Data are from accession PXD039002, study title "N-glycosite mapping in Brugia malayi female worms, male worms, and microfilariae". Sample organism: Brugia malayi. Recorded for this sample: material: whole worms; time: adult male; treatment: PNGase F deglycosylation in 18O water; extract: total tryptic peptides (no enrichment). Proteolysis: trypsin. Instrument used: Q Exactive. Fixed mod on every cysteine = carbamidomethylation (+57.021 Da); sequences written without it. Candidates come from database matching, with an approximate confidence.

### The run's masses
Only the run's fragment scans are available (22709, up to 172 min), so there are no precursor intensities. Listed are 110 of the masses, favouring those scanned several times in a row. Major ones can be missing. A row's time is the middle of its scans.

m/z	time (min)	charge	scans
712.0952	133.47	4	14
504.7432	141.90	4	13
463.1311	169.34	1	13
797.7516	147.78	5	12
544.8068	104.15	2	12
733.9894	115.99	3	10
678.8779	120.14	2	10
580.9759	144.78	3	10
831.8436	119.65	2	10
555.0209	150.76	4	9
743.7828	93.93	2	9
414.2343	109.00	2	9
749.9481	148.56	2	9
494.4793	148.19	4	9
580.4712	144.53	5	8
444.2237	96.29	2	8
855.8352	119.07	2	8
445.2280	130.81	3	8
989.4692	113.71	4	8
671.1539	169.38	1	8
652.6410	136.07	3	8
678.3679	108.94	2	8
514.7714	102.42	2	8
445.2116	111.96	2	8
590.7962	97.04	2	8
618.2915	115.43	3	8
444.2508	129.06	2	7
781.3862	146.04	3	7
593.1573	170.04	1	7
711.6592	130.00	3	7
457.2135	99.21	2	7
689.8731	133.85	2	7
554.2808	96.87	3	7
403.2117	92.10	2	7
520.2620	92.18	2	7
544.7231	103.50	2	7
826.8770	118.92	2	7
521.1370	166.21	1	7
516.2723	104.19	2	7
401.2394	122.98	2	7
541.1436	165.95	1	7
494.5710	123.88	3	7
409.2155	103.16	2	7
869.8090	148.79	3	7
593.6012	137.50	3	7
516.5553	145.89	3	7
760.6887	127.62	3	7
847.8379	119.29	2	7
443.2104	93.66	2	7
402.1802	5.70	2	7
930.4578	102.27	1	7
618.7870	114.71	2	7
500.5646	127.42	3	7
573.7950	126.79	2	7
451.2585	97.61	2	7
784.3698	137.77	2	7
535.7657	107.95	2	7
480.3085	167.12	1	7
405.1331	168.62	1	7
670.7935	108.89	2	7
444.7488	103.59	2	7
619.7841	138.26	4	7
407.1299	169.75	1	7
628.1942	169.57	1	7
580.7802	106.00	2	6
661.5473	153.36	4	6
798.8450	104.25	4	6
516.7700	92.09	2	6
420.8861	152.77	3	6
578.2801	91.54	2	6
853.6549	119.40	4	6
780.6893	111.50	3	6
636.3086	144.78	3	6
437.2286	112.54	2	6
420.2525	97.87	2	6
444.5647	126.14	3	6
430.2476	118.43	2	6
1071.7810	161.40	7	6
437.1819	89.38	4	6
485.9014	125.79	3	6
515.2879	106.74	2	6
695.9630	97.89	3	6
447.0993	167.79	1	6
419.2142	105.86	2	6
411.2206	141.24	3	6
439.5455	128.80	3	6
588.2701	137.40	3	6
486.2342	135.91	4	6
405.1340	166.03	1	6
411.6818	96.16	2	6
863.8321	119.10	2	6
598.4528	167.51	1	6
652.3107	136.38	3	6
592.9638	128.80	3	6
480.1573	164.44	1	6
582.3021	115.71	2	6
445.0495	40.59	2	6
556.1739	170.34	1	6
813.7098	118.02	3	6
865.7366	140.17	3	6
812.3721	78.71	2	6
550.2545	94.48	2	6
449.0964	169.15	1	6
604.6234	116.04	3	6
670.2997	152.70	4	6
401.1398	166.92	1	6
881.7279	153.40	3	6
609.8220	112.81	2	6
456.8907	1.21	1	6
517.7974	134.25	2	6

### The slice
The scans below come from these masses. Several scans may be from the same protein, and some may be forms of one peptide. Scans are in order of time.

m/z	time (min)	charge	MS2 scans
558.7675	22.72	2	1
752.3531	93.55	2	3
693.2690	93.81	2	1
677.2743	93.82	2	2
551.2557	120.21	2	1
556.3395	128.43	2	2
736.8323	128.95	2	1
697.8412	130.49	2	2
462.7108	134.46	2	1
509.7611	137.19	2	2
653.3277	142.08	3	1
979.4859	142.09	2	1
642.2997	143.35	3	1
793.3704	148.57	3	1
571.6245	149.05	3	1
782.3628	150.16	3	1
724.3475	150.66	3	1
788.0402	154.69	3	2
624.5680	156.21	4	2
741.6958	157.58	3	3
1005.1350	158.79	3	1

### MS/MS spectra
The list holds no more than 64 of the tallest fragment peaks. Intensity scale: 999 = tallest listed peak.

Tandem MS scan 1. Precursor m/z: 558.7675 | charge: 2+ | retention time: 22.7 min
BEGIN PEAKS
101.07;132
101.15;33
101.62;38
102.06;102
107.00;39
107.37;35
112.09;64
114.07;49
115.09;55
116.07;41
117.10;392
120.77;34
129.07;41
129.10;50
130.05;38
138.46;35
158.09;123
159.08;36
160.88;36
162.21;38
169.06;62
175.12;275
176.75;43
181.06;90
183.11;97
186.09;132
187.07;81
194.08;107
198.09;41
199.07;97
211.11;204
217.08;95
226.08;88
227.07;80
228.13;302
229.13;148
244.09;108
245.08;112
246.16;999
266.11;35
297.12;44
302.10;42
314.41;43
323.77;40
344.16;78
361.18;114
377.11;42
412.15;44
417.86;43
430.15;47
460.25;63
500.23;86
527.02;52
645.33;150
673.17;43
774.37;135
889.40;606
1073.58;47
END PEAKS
Assignment: VQDEGQVDAR
Probability correct: 99%
From: protein-disulfide reductase (Bm1_31550, A0A0K0J682)
Labelled peaks: {"175.12": "y1 +R", "246.16": "y2 +A", "361.18": "y3 +D", "460.25": "y4 +V", "645.33": "y6 +GQ", "774.37": "y7 +E", "889.40": "y8 +D", "228.13": "b2 +VQ", "158.09": "y1-NH3", "229.13": "y2-NH3", "344.16": "y3-NH3", "500.23": "y9-H2O^2+", "211.11": "b2-NH3", "159.08": "int. EG-CO", "169.06": "int. EG-H2O", "186.09": "int. GQ", "187.07": "int. EG", "217.08": "int. DE-CO", "227.07": "int. DE-H2O", "244.09": "int. QD", "245.08": "int. DE", "302.10": "int. DEG", "430.15": "int. QDEG", "101.07": "imm Q", "102.06": "imm E", "112.09": "imm R-NH3"}

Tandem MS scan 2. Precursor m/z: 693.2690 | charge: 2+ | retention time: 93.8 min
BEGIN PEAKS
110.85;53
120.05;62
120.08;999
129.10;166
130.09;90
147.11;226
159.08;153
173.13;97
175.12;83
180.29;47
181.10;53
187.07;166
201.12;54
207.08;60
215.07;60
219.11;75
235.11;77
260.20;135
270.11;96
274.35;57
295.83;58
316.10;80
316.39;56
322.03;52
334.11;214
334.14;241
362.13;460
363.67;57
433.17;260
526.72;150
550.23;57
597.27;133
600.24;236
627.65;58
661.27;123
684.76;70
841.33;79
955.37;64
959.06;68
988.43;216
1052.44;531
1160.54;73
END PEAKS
Assignment: GEM[Oxidation]PNDESTM[Oxidation]SR
Probability correct: 99%
From: Uncharacterized protein (Bma-clik-1, A0A7I4NMH9)
Labelled peaks: {"175.12": "y1 +R", "597.27": "y5", "841.33": "y7 +DE", "1052.44": "y9 +PN", "526.72": "y9^2+", "600.24": "y10^2+ +M[Oxidation]", "187.07": "b2 +GE", "334.11": "b3 +M[Oxidation]", "988.43": "y9-CH4SO", "270.11": "b3-CH4SO", "316.10": "b3-H2O", "159.08": "a2", "661.27": "prec-CH4SO^2+", "684.76": "prec-NH3^2+"}

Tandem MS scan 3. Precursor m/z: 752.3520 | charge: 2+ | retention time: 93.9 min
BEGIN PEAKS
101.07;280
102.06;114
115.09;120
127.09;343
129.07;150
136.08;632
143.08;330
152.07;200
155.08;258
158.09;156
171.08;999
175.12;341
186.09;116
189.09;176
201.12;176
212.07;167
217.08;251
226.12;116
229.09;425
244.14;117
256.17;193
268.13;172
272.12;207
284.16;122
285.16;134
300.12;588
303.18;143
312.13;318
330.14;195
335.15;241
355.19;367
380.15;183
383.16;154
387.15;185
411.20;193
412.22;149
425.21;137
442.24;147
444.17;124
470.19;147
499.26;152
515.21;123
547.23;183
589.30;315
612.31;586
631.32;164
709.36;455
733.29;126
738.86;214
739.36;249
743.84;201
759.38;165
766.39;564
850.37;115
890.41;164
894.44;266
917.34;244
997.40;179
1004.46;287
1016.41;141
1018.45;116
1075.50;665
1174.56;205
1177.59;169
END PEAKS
Assignment: NNTVANMQAQEQR
Probability correct: 99%
From: Uncharacterized protein (Bma-clik-1, A0A7I4NMH9)
Labelled peaks: {"175.12": "y1 +R", "303.18": "y2 +Q", "631.32": "y5 +AQE", "759.38": "y6 +Q", "890.41": "y7 +M", "1004.46": "y8 +N", "1075.50": "y9 +A", "1174.56": "y10 +V", "229.09": "b2 +NN", "330.14": "b3 +T", "158.09": "y1-NH3", "212.07": "b2-NH3", "312.13": "b3-H2O", "411.20": "b4-H2O", "743.84": "prec-NH3^2+", "285.16": "int. VAN", "101.07": "imm Q", "102.06": "imm E"}

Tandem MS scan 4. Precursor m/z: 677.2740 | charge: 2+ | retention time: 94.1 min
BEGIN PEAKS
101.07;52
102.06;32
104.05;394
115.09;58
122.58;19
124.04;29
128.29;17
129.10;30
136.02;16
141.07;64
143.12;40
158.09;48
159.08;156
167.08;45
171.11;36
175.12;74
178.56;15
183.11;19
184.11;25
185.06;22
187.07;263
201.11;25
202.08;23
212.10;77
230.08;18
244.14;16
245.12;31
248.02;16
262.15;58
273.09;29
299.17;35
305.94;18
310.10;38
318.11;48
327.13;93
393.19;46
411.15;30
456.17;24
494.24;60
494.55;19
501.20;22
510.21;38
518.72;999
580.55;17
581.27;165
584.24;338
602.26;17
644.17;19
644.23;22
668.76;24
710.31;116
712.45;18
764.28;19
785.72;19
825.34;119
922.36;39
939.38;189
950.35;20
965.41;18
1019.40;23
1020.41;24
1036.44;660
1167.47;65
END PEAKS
Against scan 2, this peptide measures about 31.99 Da lighter. Shared peaks include that scan's b2 and y1. Shifted by that mass, divided by the ion's charge: that scan's y10^2+ to 584.24.
Assignment: GEMPNDESTMSR
Probability correct: 99%
From: Uncharacterized protein (Bma-clik-1, A0A7I4NMH9)
Labelled peaks: {"175.12": "y1 +R", "262.15": "y2 +S", "393.19": "y3 +M", "494.24": "y4 +T", "581.27": "y5 +S", "710.31": "y6 +E", "825.34": "y7 +D", "939.38": "y8 +N", "1036.44": "y9 +P", "518.72": "y9^2+", "1167.47": "y10 +M", "584.24": "y10^2+", "187.07": "b2 +GE", "318.11": "b3 +M", "644.23": "b6 +PND", "158.09": "y1-NH3", "244.14": "y2-H2O", "245.12": "y2-NH3", "922.36": "y8-NH3", "1019.40": "y9-NH3", "510.21": "y9-NH3^2+", "159.08": "a2", "668.76": "prec-NH3^2+", "184.11": "int. PN-CO", "202.08": "int. ND-CO", "212.10": "int. PN", "230.08": "int. ND", "327.13": "int. PND", "456.17": "int. PNDE", "102.06": "imm E", "104.05": "imm M", "1020.41": "y9-NH3 iso1"}

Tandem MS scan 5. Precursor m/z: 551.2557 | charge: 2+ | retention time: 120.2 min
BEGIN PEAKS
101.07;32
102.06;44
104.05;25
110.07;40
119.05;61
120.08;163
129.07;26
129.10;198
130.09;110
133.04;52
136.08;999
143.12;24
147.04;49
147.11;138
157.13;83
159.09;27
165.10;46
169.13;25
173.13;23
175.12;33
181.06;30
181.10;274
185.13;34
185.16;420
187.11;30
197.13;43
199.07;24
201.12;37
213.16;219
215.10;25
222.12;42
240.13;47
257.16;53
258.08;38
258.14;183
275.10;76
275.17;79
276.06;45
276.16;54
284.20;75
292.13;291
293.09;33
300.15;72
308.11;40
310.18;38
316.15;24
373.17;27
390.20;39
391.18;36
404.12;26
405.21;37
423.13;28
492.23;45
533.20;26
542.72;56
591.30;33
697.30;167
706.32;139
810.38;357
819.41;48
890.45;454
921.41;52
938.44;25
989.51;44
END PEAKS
Assignment: YQIFCDQK
Probability correct: 99%
From: Galectin (bma-lec-1, A0A0K0JMF7)
Labelled peaks: {"147.11": "y1 +K", "275.17": "y2 +Q", "390.20": "y3 +D", "697.30": "y5 +FC", "810.38": "y6 +I", "938.44": "y7 +Q", "292.13": "b2 +YQ", "405.21": "b3 +I", "129.10": "y1-H2O", "130.09": "y1-NH3", "257.16": "y2-H2O", "258.14": "y2-NH3", "373.17": "y3-NH3", "533.20": "y4-NH3", "921.41": "y7-NH3", "275.10": "b2-NH3", "276.06": "int. CD", "308.11": "int. FC", "404.12": "int. CDQ", "423.13": "int. FCD", "101.07": "imm Q", "120.08": "imm F", "133.04": "imm C(cam)", "136.08": "imm Y"}
Probable co-eluting peptide: LVAIDVTDEK [z=2] - b2 213.16, y2 276.16, b3 284.20, y3 391.18, y4 492.23, y5 591.30, y6 706.32, y7 819.41, y8 890.45, y9 989.51

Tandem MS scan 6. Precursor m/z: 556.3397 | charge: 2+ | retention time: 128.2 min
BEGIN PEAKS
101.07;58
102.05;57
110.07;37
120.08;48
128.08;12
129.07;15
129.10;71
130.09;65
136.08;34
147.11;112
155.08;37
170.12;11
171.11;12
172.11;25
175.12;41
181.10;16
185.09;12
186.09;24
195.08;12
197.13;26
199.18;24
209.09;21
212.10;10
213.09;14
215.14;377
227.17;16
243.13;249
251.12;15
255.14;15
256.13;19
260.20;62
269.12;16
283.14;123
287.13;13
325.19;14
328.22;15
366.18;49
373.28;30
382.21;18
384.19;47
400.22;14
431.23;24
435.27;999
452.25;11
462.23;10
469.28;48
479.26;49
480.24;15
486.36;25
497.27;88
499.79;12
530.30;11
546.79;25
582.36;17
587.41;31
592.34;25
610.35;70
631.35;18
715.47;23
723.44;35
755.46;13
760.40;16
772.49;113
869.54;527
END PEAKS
Assignment: IEPGQTLIIK
Probability correct: 99%
From: Galectin (bma-lec-1, A0A0K0JMF7)
Labelled peaks: {"147.11": "y1 +K", "260.20": "y2 +I", "373.28": "y3 +I", "486.36": "y4 +L", "587.41": "y5 +T", "715.47": "y6 +Q", "772.49": "y7 +G", "869.54": "y8 +P", "435.27": "y8^2+", "499.79": "y9^2+ +E", "243.13": "b2 +IE", "129.10": "y1-H2O", "130.09": "y1-NH3", "755.46": "y7-NH3", "215.14": "a2", "155.08": "int. PG", "186.09": "int. GQ", "199.18": "int. LI-CO", "227.17": "int. LI", "269.12": "int. GQT-H2O", "283.14": "int. PGQ", "287.13": "int. GQT", "328.22": "int. TLI", "384.19": "int. PGQT", "400.22": "int. GQTL", "497.27": "int. PGQTL", "610.35": "int. PGQTLI", "101.07": "imm Q", "102.05": "imm E"}

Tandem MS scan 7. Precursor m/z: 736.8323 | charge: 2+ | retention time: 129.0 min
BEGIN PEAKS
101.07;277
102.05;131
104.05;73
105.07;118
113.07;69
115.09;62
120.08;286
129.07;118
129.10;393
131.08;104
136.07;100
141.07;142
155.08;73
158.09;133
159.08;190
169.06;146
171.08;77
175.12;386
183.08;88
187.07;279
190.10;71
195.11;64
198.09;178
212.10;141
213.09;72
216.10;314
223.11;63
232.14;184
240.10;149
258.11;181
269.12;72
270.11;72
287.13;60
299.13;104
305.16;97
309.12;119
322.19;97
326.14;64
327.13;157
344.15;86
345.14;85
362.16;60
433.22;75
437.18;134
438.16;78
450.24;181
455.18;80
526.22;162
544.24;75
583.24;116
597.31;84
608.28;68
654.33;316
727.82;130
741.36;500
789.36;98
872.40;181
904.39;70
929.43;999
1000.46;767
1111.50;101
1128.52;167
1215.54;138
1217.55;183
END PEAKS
Assignment: EGASQAGMSGFGAFR
Probability correct: 99%
From: Uncharacterized protein (Bma-clik-1, A0A7I4NMH9)
Labelled peaks: {"175.12": "y1 +R", "322.19": "y2 +F", "450.24": "y4 +GA", "597.31": "y5 +F", "654.33": "y6 +G", "741.36": "y7 +S", "872.40": "y8 +M", "929.43": "y9 +G", "1000.46": "y10 +A", "1128.52": "y11 +Q", "1215.54": "y12 +S", "608.28": "y12^2+", "187.07": "b2 +EG", "258.11": "b3 +A", "345.14": "b4 +S", "544.24": "b6 +QA", "158.09": "y1-NH3", "305.16": "y2-NH3", "433.22": "y4-NH3", "1111.50": "y11-NH3", "169.06": "b2-H2O", "240.10": "b3-H2O", "327.13": "b4-H2O", "455.18": "b5-H2O", "526.22": "b6-H2O", "583.24": "b7-H2O", "102.05": "a1", "159.08": "a2", "727.82": "prec-H2O^2+", "129.07": "int. GA", "198.09": "int. SQ-H2O", "216.10": "int. SQ", "269.12": "int. ASQ-H2O", "287.13": "int. ASQ", "344.15": "int. GASQ", "101.07": "imm Q", "104.05": "imm M", "120.08": "imm F"}

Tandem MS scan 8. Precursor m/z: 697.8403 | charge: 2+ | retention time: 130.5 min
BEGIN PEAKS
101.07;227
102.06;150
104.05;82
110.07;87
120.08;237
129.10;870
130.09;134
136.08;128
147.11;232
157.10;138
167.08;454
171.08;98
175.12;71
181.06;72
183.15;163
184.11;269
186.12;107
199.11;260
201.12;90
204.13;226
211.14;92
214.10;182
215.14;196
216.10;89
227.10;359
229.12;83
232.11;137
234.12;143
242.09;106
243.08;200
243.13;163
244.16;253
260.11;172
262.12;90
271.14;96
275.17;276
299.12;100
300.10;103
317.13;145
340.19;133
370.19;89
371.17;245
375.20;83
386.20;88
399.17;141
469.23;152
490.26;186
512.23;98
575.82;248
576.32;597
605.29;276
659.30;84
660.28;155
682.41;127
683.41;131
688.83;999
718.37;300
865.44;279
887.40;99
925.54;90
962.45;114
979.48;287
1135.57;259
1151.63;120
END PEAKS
Assignment: QMGVNFLDSQAGK
Probability correct: 99%
From: Uncharacterized protein (Bma-clik-1, A0A7I4NMH9)
Labelled peaks: {"147.11": "y1 +K", "204.13": "y2 +G", "275.17": "y3 +A", "490.26": "y5 +SQ", "605.29": "y6 +D", "718.37": "y7 +L", "865.44": "y8 +F", "979.48": "y9 +N", "1135.57": "y11 +GV", "260.11": "b2 +QM", "317.13": "b3 +G", "129.10": "y1-H2O", "130.09": "y1-NH3", "186.12": "y2-H2O", "386.20": "y4-NH3", "962.45": "y9-NH3", "242.09": "b2-H2O", "243.08": "b2-NH3", "299.12": "b3-H2O", "300.10": "b3-NH3", "399.17": "b4-NH3", "512.23": "b5-H2O", "659.30": "b6-H2O", "660.28": "b6-NH3", "887.40": "b8-H2O", "101.07": "a1", "232.11": "a2", "688.83": "prec-H2O^2+", "157.10": "int. GV", "201.12": "int. LD-CO", "216.10": "int. SQ", "229.12": "int. LD", "234.12": "int. NF-CO", "262.12": "int. NF", "271.14": "int. GVN", "375.20": "int. NFL", "104.05": "imm M", "120.08": "imm F"}

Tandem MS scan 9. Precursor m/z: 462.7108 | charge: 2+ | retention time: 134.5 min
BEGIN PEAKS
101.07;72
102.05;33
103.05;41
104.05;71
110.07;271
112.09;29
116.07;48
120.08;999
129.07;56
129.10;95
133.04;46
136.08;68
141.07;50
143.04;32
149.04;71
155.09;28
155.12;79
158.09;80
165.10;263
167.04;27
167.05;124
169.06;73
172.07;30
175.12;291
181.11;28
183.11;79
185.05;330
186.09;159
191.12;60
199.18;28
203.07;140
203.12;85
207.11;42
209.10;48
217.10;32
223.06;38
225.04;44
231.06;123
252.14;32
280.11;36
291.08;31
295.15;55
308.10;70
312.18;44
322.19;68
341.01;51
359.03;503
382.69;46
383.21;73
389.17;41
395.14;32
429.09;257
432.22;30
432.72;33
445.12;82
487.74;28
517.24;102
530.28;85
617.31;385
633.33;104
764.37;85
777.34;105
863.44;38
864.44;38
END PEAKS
Assignment: FCSFAHR
Probability correct: 99%
From: Galectin (bma-lec-1, A0A0K0JMF7)
Labelled peaks: {"175.12": "y1 +R", "312.18": "y2 +H", "383.21": "y3 +A", "530.28": "y4 +F", "617.31": "y5 +S", "777.34": "y6 +C", "389.17": "y6^2+", "308.10": "b2 +FC", "395.14": "b3 +S", "158.09": "y1-NH3", "295.15": "y2-NH3", "280.11": "a2", "110.07": "imm H", "112.09": "imm R-NH3", "120.08": "imm F", "133.04": "imm C(cam)"}

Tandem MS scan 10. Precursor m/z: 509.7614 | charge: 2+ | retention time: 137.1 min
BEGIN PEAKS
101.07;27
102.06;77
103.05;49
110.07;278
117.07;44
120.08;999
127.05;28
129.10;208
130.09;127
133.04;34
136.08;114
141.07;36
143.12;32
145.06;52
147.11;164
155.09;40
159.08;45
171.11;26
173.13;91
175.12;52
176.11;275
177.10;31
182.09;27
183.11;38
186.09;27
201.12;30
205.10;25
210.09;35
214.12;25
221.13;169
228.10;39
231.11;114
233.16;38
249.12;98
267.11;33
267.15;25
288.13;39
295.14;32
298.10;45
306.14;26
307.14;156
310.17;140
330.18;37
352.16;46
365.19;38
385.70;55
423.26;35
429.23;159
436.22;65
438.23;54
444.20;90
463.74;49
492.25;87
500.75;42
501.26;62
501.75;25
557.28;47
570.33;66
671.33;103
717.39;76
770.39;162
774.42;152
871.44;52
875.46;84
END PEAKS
Assignment: FTVNLHCK
Probability correct: 99%
From: Galectin (bma-lec-1, A0A0K0JMF7)
Labelled peaks: {"147.11": "y1 +K", "307.14": "y2 +C", "444.20": "y3 +H", "557.28": "y4 +L", "671.33": "y5 +N", "770.39": "y6 +V", "385.70": "y6^2+", "871.44": "y7 +T", "436.22": "y7^2+", "249.12": "b2 +FT", "129.10": "y1-H2O", "130.09": "y1-NH3", "231.11": "b2-H2O", "330.18": "b3-H2O", "221.13": "a2", "500.75": "prec-H2O^2+", "173.13": "int. TV-CO", "183.11": "int. TV-H2O", "201.12": "int. TV", "214.12": "int. VN", "298.10": "int. HC", "365.19": "int. NLH", "110.07": "imm H", "120.08": "imm F", "133.04": "imm C(cam)"}

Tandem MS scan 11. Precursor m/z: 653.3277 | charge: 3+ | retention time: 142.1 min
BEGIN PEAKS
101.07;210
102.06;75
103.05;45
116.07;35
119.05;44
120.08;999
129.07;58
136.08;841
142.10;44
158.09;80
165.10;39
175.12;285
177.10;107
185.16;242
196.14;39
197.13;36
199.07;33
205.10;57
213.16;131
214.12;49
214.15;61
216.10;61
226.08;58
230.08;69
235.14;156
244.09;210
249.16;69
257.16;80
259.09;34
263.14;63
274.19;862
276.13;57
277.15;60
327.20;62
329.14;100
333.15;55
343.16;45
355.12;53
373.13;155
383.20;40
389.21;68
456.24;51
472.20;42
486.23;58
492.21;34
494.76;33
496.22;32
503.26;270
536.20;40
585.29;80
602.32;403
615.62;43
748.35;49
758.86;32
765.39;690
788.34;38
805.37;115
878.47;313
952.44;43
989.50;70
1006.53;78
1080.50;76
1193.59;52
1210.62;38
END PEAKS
Assignment: IVNEEYGFQIYVNDVR
Probability correct: 99%
From: Galectin (bma-lec-1, A0A0K0JMF7)
Labelled peaks: {"175.12": "y1 +R", "274.19": "y2 +V", "389.21": "y3 +D", "503.26": "y4 +N", "602.32": "y5 +V", "765.39": "y6 +Y", "383.20": "y6^2+", "878.47": "y7 +I", "1006.53": "y8 +Q", "1210.62": "y10 +GF", "213.16": "b2 +IV", "327.20": "b3 +N", "456.24": "b4 +E", "585.29": "b5 +E", "748.35": "b6 +Y", "805.37": "b7 +G", "952.44": "b8 +F", "1080.50": "b9 +Q", "1193.59": "b10 +I", "158.09": "y1-NH3", "257.16": "y2-NH3", "486.23": "y4-NH3", "989.50": "y8-NH3", "494.76": "y8-H2O^2+", "788.34": "b7-NH3", "185.16": "a2", "177.10": "int. GF-CO", "205.10": "int. GF", "214.12": "int. VN", "216.10": "int. NE-CO", "226.08": "int. NE-H2O", "230.08": "int. ND", "235.14": "int. YV-CO", "244.09": "int. NE", "249.16": "int. IY-CO", "259.09": "int. EE", "263.14": "int. YV", "276.13": "int. FQ", "277.15": "int. IY", "329.14": "int. VND", "333.15": "int. GFQ", "343.16": "int. VNE", "355.12": "int. NEE-H2O", "373.13": "int. NEE", "472.20": "int. VNEE", "492.21": "int. YVND", "496.22": "int. YGFQ", "536.20": "int. NEEY", "101.07": "imm Q", "102.06": "imm E", "120.08": "imm F", "136.08": "imm Y"}

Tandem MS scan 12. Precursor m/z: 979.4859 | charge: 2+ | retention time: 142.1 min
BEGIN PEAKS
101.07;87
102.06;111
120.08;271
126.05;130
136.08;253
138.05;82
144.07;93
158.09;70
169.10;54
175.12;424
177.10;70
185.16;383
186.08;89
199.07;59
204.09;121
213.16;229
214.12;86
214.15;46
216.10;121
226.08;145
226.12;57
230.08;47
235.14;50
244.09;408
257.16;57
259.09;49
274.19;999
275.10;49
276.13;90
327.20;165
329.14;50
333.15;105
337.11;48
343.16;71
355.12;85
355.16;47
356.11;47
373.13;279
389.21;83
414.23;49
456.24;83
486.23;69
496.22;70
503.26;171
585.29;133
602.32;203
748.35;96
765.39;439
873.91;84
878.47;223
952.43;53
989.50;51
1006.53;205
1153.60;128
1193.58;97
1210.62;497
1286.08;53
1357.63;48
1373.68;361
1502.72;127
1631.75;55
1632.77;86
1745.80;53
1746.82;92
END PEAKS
Same neutral mass as scan 11, at another charge and at about the same time. Shared peaks include scan 11's y2, y3, y4, y5, y6, y7, y8 and y10.
Assignment: IVNEEYGFQIYVNDVR
Probability correct: 99%
From: Galectin (bma-lec-1, A0A0K0JMF7)
Labelled peaks: {"175.12": "y1 +R", "274.19": "y2 +V", "389.21": "y3 +D", "503.26": "y4 +N", "602.32": "y5 +V", "765.39": "y6 +Y", "878.47": "y7 +I", "1006.53": "y8 +Q", "1153.60": "y9 +F", "1210.62": "y10 +G", "1373.68": "y11 +Y", "1502.72": "y12 +E", "1745.80": "y14 +NE", "213.16": "b2 +IV", "327.20": "b3 +N", "456.24": "b4 +E", "585.29": "b5 +E", "748.35": "b6 +Y", "952.43": "b8 +GF", "1193.58": "b10 +QI", "158.09": "y1-NH3", "257.16": "y2-NH3", "486.23": "y4-NH3", "989.50": "y8-NH3", "185.16": "a2", "214.12": "int. VN", "216.10": "int. NE-CO", "226.08": "int. NE-H2O", "230.08": "int. ND", "244.09": "int. NE", "259.09": "int. EE", "276.13": "int. FQ", "329.14": "int. VND", "333.15": "int. GFQ", "343.16": "int. VNE", "355.12": "int. NEE-H2O", "373.13": "int. NEE", "496.22": "int. YGFQ", "101.07": "imm Q", "102.06": "imm E", "120.08": "imm F", "136.08": "imm Y"}

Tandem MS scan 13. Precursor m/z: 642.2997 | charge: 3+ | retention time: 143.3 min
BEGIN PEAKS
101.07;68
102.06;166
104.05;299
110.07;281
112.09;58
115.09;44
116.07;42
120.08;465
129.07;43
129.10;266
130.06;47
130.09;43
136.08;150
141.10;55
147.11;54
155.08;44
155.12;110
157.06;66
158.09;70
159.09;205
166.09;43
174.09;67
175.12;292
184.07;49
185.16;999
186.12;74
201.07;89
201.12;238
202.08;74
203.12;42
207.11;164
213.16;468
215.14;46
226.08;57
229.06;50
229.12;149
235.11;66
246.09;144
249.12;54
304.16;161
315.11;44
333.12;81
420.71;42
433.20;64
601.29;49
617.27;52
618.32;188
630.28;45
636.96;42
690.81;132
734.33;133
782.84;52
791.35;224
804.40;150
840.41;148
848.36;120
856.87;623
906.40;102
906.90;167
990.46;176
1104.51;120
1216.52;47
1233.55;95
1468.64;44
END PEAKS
Assignment: IVMNSFENGEWGKEER
Probability correct: 99%
From: Galectin (bma-lec-1, A0A0K0JMF7)
Labelled peaks: {"175.12": "y1 +R", "304.16": "y2 +E", "433.20": "y3 +E", "618.32": "y5 +GK", "804.40": "y6 +W", "990.46": "y8 +GE", "1104.51": "y9 +N", "1233.55": "y10 +E", "617.27": "y10^2+", "690.81": "y11^2+ +F", "734.33": "y12^2+ +S", "791.35": "y13^2+ +N", "856.87": "y14^2+ +M", "906.40": "y15^2+ +V", "213.16": "b2 +IV", "158.09": "y1-NH3", "601.29": "y5-NH3", "1216.52": "y10-NH3", "782.84": "y13-NH3^2+", "848.36": "y14-NH3^2+", "185.16": "a2", "174.09": "int. NS-CO", "184.07": "int. NS-H2O", "186.12": "int. GK", "202.08": "int. NS", "207.11": "int. SF-CO", "235.11": "int. SF", "246.09": "int. MN", "315.11": "int. MNS-H2O", "333.12": "int. MNS", "102.06": "imm E", "104.05": "imm M", "112.09": "imm R-NH3", "120.08": "imm F", "159.09": "imm W", "906.90": "y15^2+ iso1"}

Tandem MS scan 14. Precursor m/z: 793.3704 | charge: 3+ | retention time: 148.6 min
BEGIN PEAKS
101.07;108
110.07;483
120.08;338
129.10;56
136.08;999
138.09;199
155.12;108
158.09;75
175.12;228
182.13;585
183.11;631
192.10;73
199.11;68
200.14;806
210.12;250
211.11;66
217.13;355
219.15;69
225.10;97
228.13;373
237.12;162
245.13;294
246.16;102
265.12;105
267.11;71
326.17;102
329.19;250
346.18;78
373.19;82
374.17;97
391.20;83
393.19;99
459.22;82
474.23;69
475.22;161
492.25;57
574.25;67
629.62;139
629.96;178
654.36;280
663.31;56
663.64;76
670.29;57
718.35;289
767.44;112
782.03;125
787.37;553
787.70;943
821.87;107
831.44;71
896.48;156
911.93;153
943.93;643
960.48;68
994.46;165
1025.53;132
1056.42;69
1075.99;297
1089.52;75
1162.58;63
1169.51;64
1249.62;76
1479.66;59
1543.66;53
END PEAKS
Assignment: QVYTPFVDDSHEELPLDM[Oxidation]AR
Probability correct: 99%
From: Uncharacterized protein (Bma-clik-1, A0A7I4NMH9)
Labelled peaks: {"175.12": "y1 +R", "246.16": "y2 +A", "393.19": "y3 +M[Oxidation]", "718.35": "y6 +PLD", "831.44": "y7 +L", "960.48": "y8 +E", "1089.52": "y9 +E", "1543.66": "y13", "821.87": "y14^2+ +V", "943.93": "y16^2+ +PF", "994.46": "y17^2+ +T", "663.31": "y17^3+", "1075.99": "y18^2+ +Y", "228.13": "b2 +QV", "391.20": "b3 +Y", "492.25": "b4 +T", "158.09": "y1-NH3", "329.19": "y3-CH4SO", "654.36": "y6-CH4SO", "767.44": "y7-CH4SO", "896.48": "y8-CH4SO", "1025.53": "y9-CH4SO", "1162.58": "y10-CH4SO", "1249.62": "y11-CH4SO", "911.93": "y16-CH4SO^2+", "210.12": "b2-H2O", "211.11": "b2-NH3", "373.19": "b3-H2O", "374.17": "b3-NH3", "474.23": "b4-H2O", "475.22": "b4-NH3", "101.07": "a1", "200.14": "a2", "787.37": "prec-H2O^3+", "787.70": "prec-NH3^3+", "199.11": "int. TP", "217.13": "int. PF-CO", "225.10": "int. SH", "237.12": "int. YT-CO", "245.13": "int. PF", "265.12": "int. YT", "267.11": "int. HE", "326.17": "int. PLD", "346.18": "int. TPF", "459.22": "int. PFVD", "574.25": "int. PFVDD", "110.07": "imm H", "120.08": "imm F", "136.08": "imm Y", "663.64": "y17^3+ iso1"}

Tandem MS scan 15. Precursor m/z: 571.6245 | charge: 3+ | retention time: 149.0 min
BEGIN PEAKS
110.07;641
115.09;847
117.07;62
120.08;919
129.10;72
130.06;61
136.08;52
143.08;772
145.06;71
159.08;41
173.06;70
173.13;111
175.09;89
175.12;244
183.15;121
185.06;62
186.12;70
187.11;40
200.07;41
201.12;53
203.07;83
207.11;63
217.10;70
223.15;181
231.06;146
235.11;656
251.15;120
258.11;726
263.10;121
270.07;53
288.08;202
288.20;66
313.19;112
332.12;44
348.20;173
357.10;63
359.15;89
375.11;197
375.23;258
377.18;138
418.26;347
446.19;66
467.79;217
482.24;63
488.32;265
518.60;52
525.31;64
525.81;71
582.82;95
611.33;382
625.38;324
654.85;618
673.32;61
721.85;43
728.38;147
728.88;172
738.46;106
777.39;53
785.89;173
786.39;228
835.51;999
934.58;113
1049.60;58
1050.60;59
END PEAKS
Assignment: AADFSGN[Deamidated]DVPLHISIR
Probability correct: 99%
From: Galectin (bma-lec-1, A0A0K0JMF7)
Labelled peaks: {"175.12": "y1 +R", "288.20": "y2 +I", "375.23": "y3 +S", "488.32": "y4 +I", "625.38": "y5 +H", "313.19": "y5^2+", "738.46": "y6 +L", "835.51": "y7 +P", "418.26": "y7^2+", "934.58": "y8 +V", "467.79": "y8^2+", "1049.60": "y9 +D", "525.31": "y9^2+", "582.82": "y10^2+ +N[Deamidated]", "611.33": "y11^2+ +G", "654.85": "y12^2+ +S", "728.38": "y13^2+ +F", "785.89": "y14^2+ +D", "143.08": "b2 +AA", "258.11": "b3 +D", "777.39": "y14-NH3^2+", "115.09": "a2", "117.07": "int. SG-CO", "145.06": "int. SG", "173.06": "int. GN[Deamidated]", "173.13": "int. IS-CO", "201.12": "int. IS", "203.07": "int. N[Deamidated]D-CO", "207.11": "int. FS-CO", "217.10": "int. FS-H2O", "223.15": "int. LH-CO", "231.06": "int. N[Deamidated]D", "235.11": "int. FS", "251.15": "int. LH", "263.10": "int. DF", "288.08": "int. GN[Deamidated]D", "348.20": "int. PLH", "375.11": "int. SGN[Deamidated]D", "110.07": "imm H", "120.08": "imm F", "525.81": "y9^2+ iso1", "728.88": "y13^2+ iso1", "786.39": "y14^2+ iso1", "1050.60": "y9 iso1"}

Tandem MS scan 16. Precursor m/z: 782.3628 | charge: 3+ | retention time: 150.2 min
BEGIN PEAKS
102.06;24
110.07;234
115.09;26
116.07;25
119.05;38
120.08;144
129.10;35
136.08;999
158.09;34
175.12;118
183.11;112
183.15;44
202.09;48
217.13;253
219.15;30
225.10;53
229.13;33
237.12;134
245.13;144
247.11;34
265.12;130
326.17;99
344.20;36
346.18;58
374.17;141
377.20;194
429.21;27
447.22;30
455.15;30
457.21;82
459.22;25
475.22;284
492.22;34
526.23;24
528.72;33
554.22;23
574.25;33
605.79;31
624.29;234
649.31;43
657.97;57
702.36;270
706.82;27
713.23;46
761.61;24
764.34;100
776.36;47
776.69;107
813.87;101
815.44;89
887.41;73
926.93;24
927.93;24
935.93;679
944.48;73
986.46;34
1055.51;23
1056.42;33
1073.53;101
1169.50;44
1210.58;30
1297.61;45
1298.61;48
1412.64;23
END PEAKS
Assignment: [Gln->pyro-Glu]-QVYTPFVDDSHEELPLDMAR
Probability correct: 99%
From: Uncharacterized protein (Bma-clik-1, A0A7I4NMH9)
Labelled peaks: {"175.12": "y1 +R", "377.20": "y3 +MA", "492.22": "y4 +D", "702.36": "y6 +PL", "815.44": "y7 +L", "944.48": "y8 +E", "1073.53": "y9 +E", "1210.58": "y10 +H", "605.79": "y10^2+", "1297.61": "y11 +S", "649.31": "y11^2+", "1412.64": "y12 +D", "706.82": "y12^2+", "764.34": "y13^2+ +D", "813.87": "y14^2+ +V", "887.41": "y15^2+ +F", "935.93": "y16^2+ +P", "986.46": "y17^2+ +T", "657.97": "y17^3+", "374.17": "b3 +[Gln->pyro-Glu]-QVY", "475.22": "b4 +T", "158.09": "y1-NH3", "229.13": "y2-NH3", "1055.51": "y9-H2O", "926.93": "y16-H2O^2+", "457.21": "b4-H2O", "183.11": "a2", "346.18": "a3", "447.22": "a4", "776.36": "prec-H2O^3+", "776.69": "prec-NH3^3+", "217.13": "int. PF-CO", "225.10": "int. SH", "237.12": "int. YT-CO", "245.13": "int. PF", "247.11": "int. YT-H2O", "265.12": "int. YT", "326.17": "int. PLD", "344.20": "int. PFV", "455.15": "int. DDSH", "459.22": "int. PFVD", "574.25": "int. PFVDD", "102.06": "imm E", "110.07": "imm H", "120.08": "imm F", "136.08": "imm Y", "1298.61": "y11 iso1"}

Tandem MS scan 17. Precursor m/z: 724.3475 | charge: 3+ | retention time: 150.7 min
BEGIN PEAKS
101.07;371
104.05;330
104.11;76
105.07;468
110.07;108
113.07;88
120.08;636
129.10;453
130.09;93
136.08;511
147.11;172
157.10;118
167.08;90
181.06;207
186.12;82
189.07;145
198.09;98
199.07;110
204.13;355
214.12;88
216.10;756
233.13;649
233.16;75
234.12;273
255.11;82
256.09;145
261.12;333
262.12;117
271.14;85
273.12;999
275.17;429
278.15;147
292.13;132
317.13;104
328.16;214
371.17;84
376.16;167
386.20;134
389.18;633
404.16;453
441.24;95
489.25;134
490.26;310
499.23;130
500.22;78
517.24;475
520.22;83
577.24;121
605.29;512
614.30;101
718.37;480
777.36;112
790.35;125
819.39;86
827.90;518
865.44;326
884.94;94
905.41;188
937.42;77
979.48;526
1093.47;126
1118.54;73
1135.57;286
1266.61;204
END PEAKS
Relative to scan 8, this peptide measures about 776.35 Da heavier. Shared peaks include scan 8's y2, y3, y5, y6, y7, y8, y9 and y11. Shifted by that mass: that scan's b3 to 1093.47 (b10 here).
Assignment: SQGMIPYQMGVNFLDSQAGK
Probability correct: 99%
From: Uncharacterized protein (Bma-clik-1, A0A7I4NMH9)
Labelled peaks: {"147.11": "y1 +K", "204.13": "y2 +G", "275.17": "y3 +A", "490.26": "y5 +SQ", "605.29": "y6 +D", "718.37": "y7 +L", "865.44": "y8 +F", "979.48": "y9 +N", "1135.57": "y11 +GV", "1266.61": "y12 +M", "827.90": "y15^2+ +PYQ", "216.10": "b2 +SQ", "273.12": "b3 +G", "404.16": "b4 +M", "517.24": "b5 +I", "614.30": "b6 +P", "777.36": "b7 +Y", "905.41": "b8 +Q", "1093.47": "b10 +MG", "129.10": "y1-H2O", "130.09": "y1-NH3", "186.12": "y2-H2O", "386.20": "y4-NH3", "1118.54": "y11-NH3", "819.39": "y15-NH3^2+", "198.09": "b2-H2O", "199.07": "b2-NH3", "255.11": "b3-H2O", "256.09": "b3-NH3", "499.23": "b5-H2O", "500.22": "b5-NH3", "376.16": "a4", "489.25": "a5", "157.10": "int. GV", "189.07": "int. GM", "214.12": "int. VN", "233.13": "int. PY-CO", "234.12": "int. NF-CO", "261.12": "int. PY", "262.12": "int. NF", "271.14": "int. GVN", "292.13": "int. YQ", "317.13": "int. QGM", "389.18": "int. PYQ", "520.22": "int. PYQM", "577.24": "int. PYQMG", "101.07": "imm Q", "104.05": "imm M", "120.08": "imm F", "136.08": "imm Y"}

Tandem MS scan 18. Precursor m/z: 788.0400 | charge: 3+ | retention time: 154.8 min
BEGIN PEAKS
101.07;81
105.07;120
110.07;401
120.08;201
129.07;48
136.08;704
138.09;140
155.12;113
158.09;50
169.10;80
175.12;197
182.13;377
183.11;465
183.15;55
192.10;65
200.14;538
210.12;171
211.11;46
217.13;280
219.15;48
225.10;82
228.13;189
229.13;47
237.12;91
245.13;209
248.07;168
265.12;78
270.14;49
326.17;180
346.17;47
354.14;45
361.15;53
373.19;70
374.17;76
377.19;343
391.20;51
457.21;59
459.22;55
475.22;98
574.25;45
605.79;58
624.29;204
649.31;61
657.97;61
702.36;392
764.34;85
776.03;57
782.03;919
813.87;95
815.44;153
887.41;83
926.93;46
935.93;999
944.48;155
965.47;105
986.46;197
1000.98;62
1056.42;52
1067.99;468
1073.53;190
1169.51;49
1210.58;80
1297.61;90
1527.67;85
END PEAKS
Relative to scan 14, the neutral mass is about 15.99 Da lighter. Shared peaks include that scan's b2, b3 and y1. Shifted by that mass: that scan's y3 to 377.19, y6 to 702.36, y7 to 815.44, y8 to 944.48, y9 to 1073.53.
Assignment: QVYTPFVDDSHEELPLDMAR
Probability correct: 99%
From: Uncharacterized protein (Bma-clik-1, A0A7I4NMH9)
Labelled peaks: {"175.12": "y1 +R", "377.19": "y3 +MA", "702.36": "y6 +PLD", "815.44": "y7 +L", "944.48": "y8 +E", "1073.53": "y9 +E", "1210.58": "y10 +H", "605.79": "y10^2+", "1297.61": "y11 +S", "649.31": "y11^2+", "1527.67": "y13 +DD", "764.34": "y13^2+", "813.87": "y14^2+ +V", "887.41": "y15^2+ +F", "986.46": "y17^2+ +TP", "657.97": "y17^3+", "1067.99": "y18^2+ +Y", "228.13": "b2 +QV", "391.20": "b3 +Y", "158.09": "y1-NH3", "229.13": "y2-NH3", "210.12": "b2-H2O", "211.11": "b2-NH3", "373.19": "b3-H2O", "374.17": "b3-NH3", "475.22": "b4-NH3", "101.07": "a1", "200.14": "a2", "782.03": "prec-H2O^3+", "217.13": "int. PF-CO", "225.10": "int. SH", "237.12": "int. YT-CO", "245.13": "int. PF", "265.12": "int. YT", "326.17": "int. PLD", "346.17": "int. TPF", "354.14": "int. SHE", "457.21": "int. PLDM", "459.22": "int. PFVD", "574.25": "int. PFVDD", "110.07": "imm H", "120.08": "imm F", "136.08": "imm Y"}

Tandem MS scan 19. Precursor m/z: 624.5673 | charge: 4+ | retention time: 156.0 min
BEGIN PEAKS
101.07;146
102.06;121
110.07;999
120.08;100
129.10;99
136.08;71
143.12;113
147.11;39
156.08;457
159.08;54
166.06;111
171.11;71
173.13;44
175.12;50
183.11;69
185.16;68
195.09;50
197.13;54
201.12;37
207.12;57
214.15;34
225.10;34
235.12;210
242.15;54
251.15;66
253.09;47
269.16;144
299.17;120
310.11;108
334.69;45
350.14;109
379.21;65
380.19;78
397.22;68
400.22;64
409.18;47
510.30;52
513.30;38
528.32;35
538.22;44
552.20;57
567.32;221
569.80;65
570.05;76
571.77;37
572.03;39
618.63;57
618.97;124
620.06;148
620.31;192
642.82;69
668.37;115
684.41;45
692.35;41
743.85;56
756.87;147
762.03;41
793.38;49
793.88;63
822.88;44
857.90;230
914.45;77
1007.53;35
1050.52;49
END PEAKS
Assignment: SDPHDITGLQIHGDVELTGIQIH
Probability correct: 90%
From: Galectin (bma-lec-1, A0A0K0JMF7)
Labelled peaks: {"156.08": "y1 +H", "269.16": "y2 +I", "397.22": "y3 +Q", "510.30": "y4 +I", "567.32": "y5 +G", "668.37": "y6 +T", "334.69": "y6^2+", "552.20": "b5", "743.85": "b14^2+", "793.38": "b15^2+ +V", "857.90": "b16^2+ +E", "914.45": "b17^2+ +L", "251.15": "y2-H2O", "379.21": "y3-H2O", "380.19": "y3-NH3", "620.06": "prec-H2O^4+", "620.31": "prec-NH3^4+", "143.12": "int. GL-CO", "159.08": "int. TG", "171.11": "int. GL", "195.09": "int. HG", "207.12": "int. PH-CO", "214.15": "int. LQ-CO", "225.10": "int. HD-CO", "235.12": "int. PH", "242.15": "int. LQ", "253.09": "int. HD", "299.17": "int. GLQ", "310.11": "int. HGD", "350.14": "int. DPH", "400.22": "int. TGLQ", "409.18": "int. HGDV", "101.07": "imm Q", "102.06": "imm E", "110.07": "imm H", "793.88": "b15^2+ iso1"}

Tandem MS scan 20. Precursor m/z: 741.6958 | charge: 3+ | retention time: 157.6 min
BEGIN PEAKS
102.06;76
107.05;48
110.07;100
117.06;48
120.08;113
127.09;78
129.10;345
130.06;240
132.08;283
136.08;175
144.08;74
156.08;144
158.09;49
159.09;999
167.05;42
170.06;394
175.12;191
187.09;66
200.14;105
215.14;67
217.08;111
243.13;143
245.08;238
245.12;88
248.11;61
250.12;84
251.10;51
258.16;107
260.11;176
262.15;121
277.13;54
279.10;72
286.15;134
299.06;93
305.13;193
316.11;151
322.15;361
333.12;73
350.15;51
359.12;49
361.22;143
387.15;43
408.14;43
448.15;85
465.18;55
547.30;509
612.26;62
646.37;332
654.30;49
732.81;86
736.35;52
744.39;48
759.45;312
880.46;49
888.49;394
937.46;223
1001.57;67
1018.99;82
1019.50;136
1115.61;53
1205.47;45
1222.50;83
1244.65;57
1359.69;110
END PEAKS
Assignment: WYDEAAKDENIELVWVSR
Probability correct: 99%
From: protein-disulfide reductase (Bm1_31550, A0A0K0J682)
Labelled peaks: {"175.12": "y1 +R", "262.15": "y2 +S", "361.22": "y3 +V", "547.30": "y4 +W", "646.37": "y5 +V", "759.45": "y6 +L", "888.49": "y7 +E", "1001.57": "y8 +I", "1115.61": "y9 +N", "1359.69": "y11 +DE", "744.39": "y12^2+ +K", "937.46": "y16^2+", "1018.99": "y17^2+ +Y", "350.15": "b2 +WY", "465.18": "b3 +D", "1222.50": "b10", "732.81": "b12^2+ +IE", "158.09": "y1-NH3", "245.12": "y2-NH3", "1205.47": "b10-NH3", "322.15": "a2", "200.14": "int. AK", "215.14": "int. IE-CO", "217.08": "int. DE-CO", "243.13": "int. IE", "245.08": "int. DE", "251.10": "int. YD-CO", "258.16": "int. VW-CO", "279.10": "int. YD", "286.15": "int. VW", "316.11": "int. DEA", "359.12": "int. DEN", "387.15": "int. DEAA", "408.14": "int. YDE", "102.06": "imm E", "136.08": "imm Y", "159.09": "imm W", "1019.50": "y17^2+ iso1"}

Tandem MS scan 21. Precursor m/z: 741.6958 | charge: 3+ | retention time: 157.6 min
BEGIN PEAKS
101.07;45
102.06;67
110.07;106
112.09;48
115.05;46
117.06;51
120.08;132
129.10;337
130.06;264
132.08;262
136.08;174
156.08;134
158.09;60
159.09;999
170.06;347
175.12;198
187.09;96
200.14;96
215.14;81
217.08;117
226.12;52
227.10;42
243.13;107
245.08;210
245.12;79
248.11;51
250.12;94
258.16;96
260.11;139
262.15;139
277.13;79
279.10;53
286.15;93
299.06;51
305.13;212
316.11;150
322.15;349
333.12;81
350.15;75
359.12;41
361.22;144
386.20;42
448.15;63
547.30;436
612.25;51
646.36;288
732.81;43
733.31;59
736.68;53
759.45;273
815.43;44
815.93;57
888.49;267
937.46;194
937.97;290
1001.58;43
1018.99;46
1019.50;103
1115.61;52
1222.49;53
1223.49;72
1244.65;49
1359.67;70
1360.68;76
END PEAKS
The same precursor as scan 20 and at about the same time. Recurring here: scan 20's y4, y5, y6, y7, y8, y9, y16^2+ and y17^2+.
Assignment: WYDEAAKDENIELVWVSR
Probability correct: 99%
From: protein-disulfide reductase (Bm1_31550, A0A0K0J682)
Labelled peaks: {"175.12": "y1 +R", "262.15": "y2 +S", "361.22": "y3 +V", "547.30": "y4 +W", "646.36": "y5 +V", "759.45": "y6 +L", "888.49": "y7 +E", "1001.58": "y8 +I", "1115.61": "y9 +N", "815.43": "y14^2+", "937.46": "y16^2+ +DE", "1018.99": "y17^2+ +Y", "350.15": "b2 +WY", "1222.49": "b10", "732.81": "b12^2+ +IE", "158.09": "y1-NH3", "245.12": "y2-NH3", "322.15": "a2", "200.14": "int. AK", "215.14": "int. IE-CO", "217.08": "int. DE-CO", "243.13": "int. IE", "245.08": "int. DE", "258.16": "int. VW-CO", "279.10": "int. YD", "286.15": "int. VW", "316.11": "int. DEA", "359.12": "int. DEN", "386.20": "int. AAKD", "102.06": "imm E", "112.09": "imm R-NH3", "136.08": "imm Y", "159.09": "imm W", "733.31": "b12^2+ iso1", "815.93": "y14^2+ iso1", "937.97": "y16^2+ iso1", "1019.50": "y17^2+ iso1", "1223.49": "b10 iso1"}

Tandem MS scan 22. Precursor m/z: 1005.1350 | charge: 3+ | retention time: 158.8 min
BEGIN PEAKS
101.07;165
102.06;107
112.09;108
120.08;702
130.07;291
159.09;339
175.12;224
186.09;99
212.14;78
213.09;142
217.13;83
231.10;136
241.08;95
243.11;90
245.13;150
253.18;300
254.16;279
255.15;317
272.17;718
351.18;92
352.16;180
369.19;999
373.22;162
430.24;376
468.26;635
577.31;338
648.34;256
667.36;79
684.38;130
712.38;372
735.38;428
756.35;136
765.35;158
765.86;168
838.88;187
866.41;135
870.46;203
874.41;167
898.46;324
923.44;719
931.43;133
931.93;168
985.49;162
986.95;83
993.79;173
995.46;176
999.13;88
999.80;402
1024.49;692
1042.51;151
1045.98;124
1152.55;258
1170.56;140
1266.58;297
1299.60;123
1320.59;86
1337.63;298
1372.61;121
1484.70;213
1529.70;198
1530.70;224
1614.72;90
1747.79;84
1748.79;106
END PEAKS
Assignment: RPDVPFWSGQETEFANQTGMSAFGTPR
Probability correct: 99%
From: Uncharacterized protein (Bma-clik-1, A0A7I4NMH9)
Labelled peaks: {"175.12": "y1 +R", "272.17": "y2 +P", "373.22": "y3 +T", "430.24": "y4 +G", "577.31": "y5 +F", "648.34": "y6 +A", "735.38": "y7 +S", "866.41": "y8 +M", "923.44": "y9 +G", "1024.49": "y10 +T", "1152.55": "y11 +Q", "1266.58": "y12 +N", "1337.63": "y13 +A", "1484.70": "y14 +F", "254.16": "b2 +RP", "369.19": "b3 +D", "468.26": "b4 +V", "712.38": "b6 +PF", "898.46": "b7 +W", "985.49": "b8 +S", "1042.51": "b9 +G", "1170.56": "b10 +Q", "1299.60": "b11 +E", "1529.70": "b13 +TE", "765.35": "b13^2+", "838.88": "b14^2+ +F", "1747.79": "b15 +A", "874.41": "b15^2+", "931.43": "b16^2+ +N", "995.46": "b17^2+ +Q", "1045.98": "b18^2+ +T", "255.15": "y2-NH3", "351.18": "b3-H2O", "352.16": "b3-NH3", "756.35": "b13-H2O^2+", "986.95": "b17-NH3^2+", "684.38": "a6", "870.46": "a7", "999.13": "prec-H2O^3+", "186.09": "int. GQ", "213.09": "int. PD", "217.13": "int. PF-CO", "231.10": "int. ET", "243.11": "int. NQ", "245.13": "int. PF", "101.07": "imm Q", "102.06": "imm E", "112.09": "imm R-NH3", "120.08": "imm F", "159.09": "imm W", "765.86": "b13^2+ iso1", "931.93": "b16^2+ iso1", "1530.70": "b13 iso1", "1748.79": "b15 iso1"}

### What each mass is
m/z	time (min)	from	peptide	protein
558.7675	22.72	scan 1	VQDEGQVDAR	protein-disulfide reductase (A0A0K0J682)
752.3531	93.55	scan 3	NNTVANMQAQEQR	Bma-clik-1
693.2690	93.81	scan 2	GEM[Oxidation]PNDESTM[Oxidation]SR	Bma-clik-1
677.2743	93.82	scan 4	GEMPNDESTMSR	Bma-clik-1
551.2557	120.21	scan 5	YQIFCDQK	bma-lec-1
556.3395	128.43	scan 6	IEPGQTLIIK	bma-lec-1
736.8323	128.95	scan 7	EGASQAGMSGFGAFR	Bma-clik-1
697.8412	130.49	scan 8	QMGVNFLDSQAGK	Bma-clik-1
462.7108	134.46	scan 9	FCSFAHR	bma-lec-1
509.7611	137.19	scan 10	FTVNLHCK	bma-lec-1
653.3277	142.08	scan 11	IVNEEYGFQIYVNDVR	bma-lec-1
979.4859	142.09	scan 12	IVNEEYGFQIYVNDVR	bma-lec-1
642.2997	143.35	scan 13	IVMNSFENGEWGKEER	bma-lec-1
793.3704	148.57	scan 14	QVYTPFVDDSHEELPLDM[Oxidation]AR	Bma-clik-1
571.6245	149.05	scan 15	AADFSGN[Deamidated]DVPLHISIR	bma-lec-1
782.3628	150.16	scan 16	[Gln->pyro-Glu]-QVYTPFVDDSHEELPLDMAR	Bma-clik-1
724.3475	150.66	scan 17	SQGMIPYQMGVNFLDSQAGK	Bma-clik-1
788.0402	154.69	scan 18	QVYTPFVDDSHEELPLDMAR	Bma-clik-1
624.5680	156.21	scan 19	SDPHDITGLQIHGDVELTGIQIH	bma-lec-1
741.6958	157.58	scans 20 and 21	WYDEAAKDENIELVWVSR	protein-disulfide reductase (A0A0K0J682)
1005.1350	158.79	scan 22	RPDVPFWSGQETEFANQTGMSAFGTPR	Bma-clik-1

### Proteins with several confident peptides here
- Scans 1, 20 and 21: 2 peptides of protein-disulfide reductase (Bm1_31550, A0A0K0J682). These scans cover residues 67-84 and 145-154 of its 164 residues.
- Scans 2, 3, 4, 7, 8, 14, 16, 17, 18 and 22: 7 peptides of Uncharacterized protein (Bma-clik-1, A0A7I4NMH9). These scans cover residues 275-286, 293-340 and 348-394 of its 405 residues.
- Scans 5, 6, 9, 10, 11, 12, 13, 15 and 19: 8 peptides of Galectin (bma-lec-1, A0A0K0JMF7). These scans cover residues 19-28, 38-61, 67-82, 104-111 and 232-277 of its 277 residues.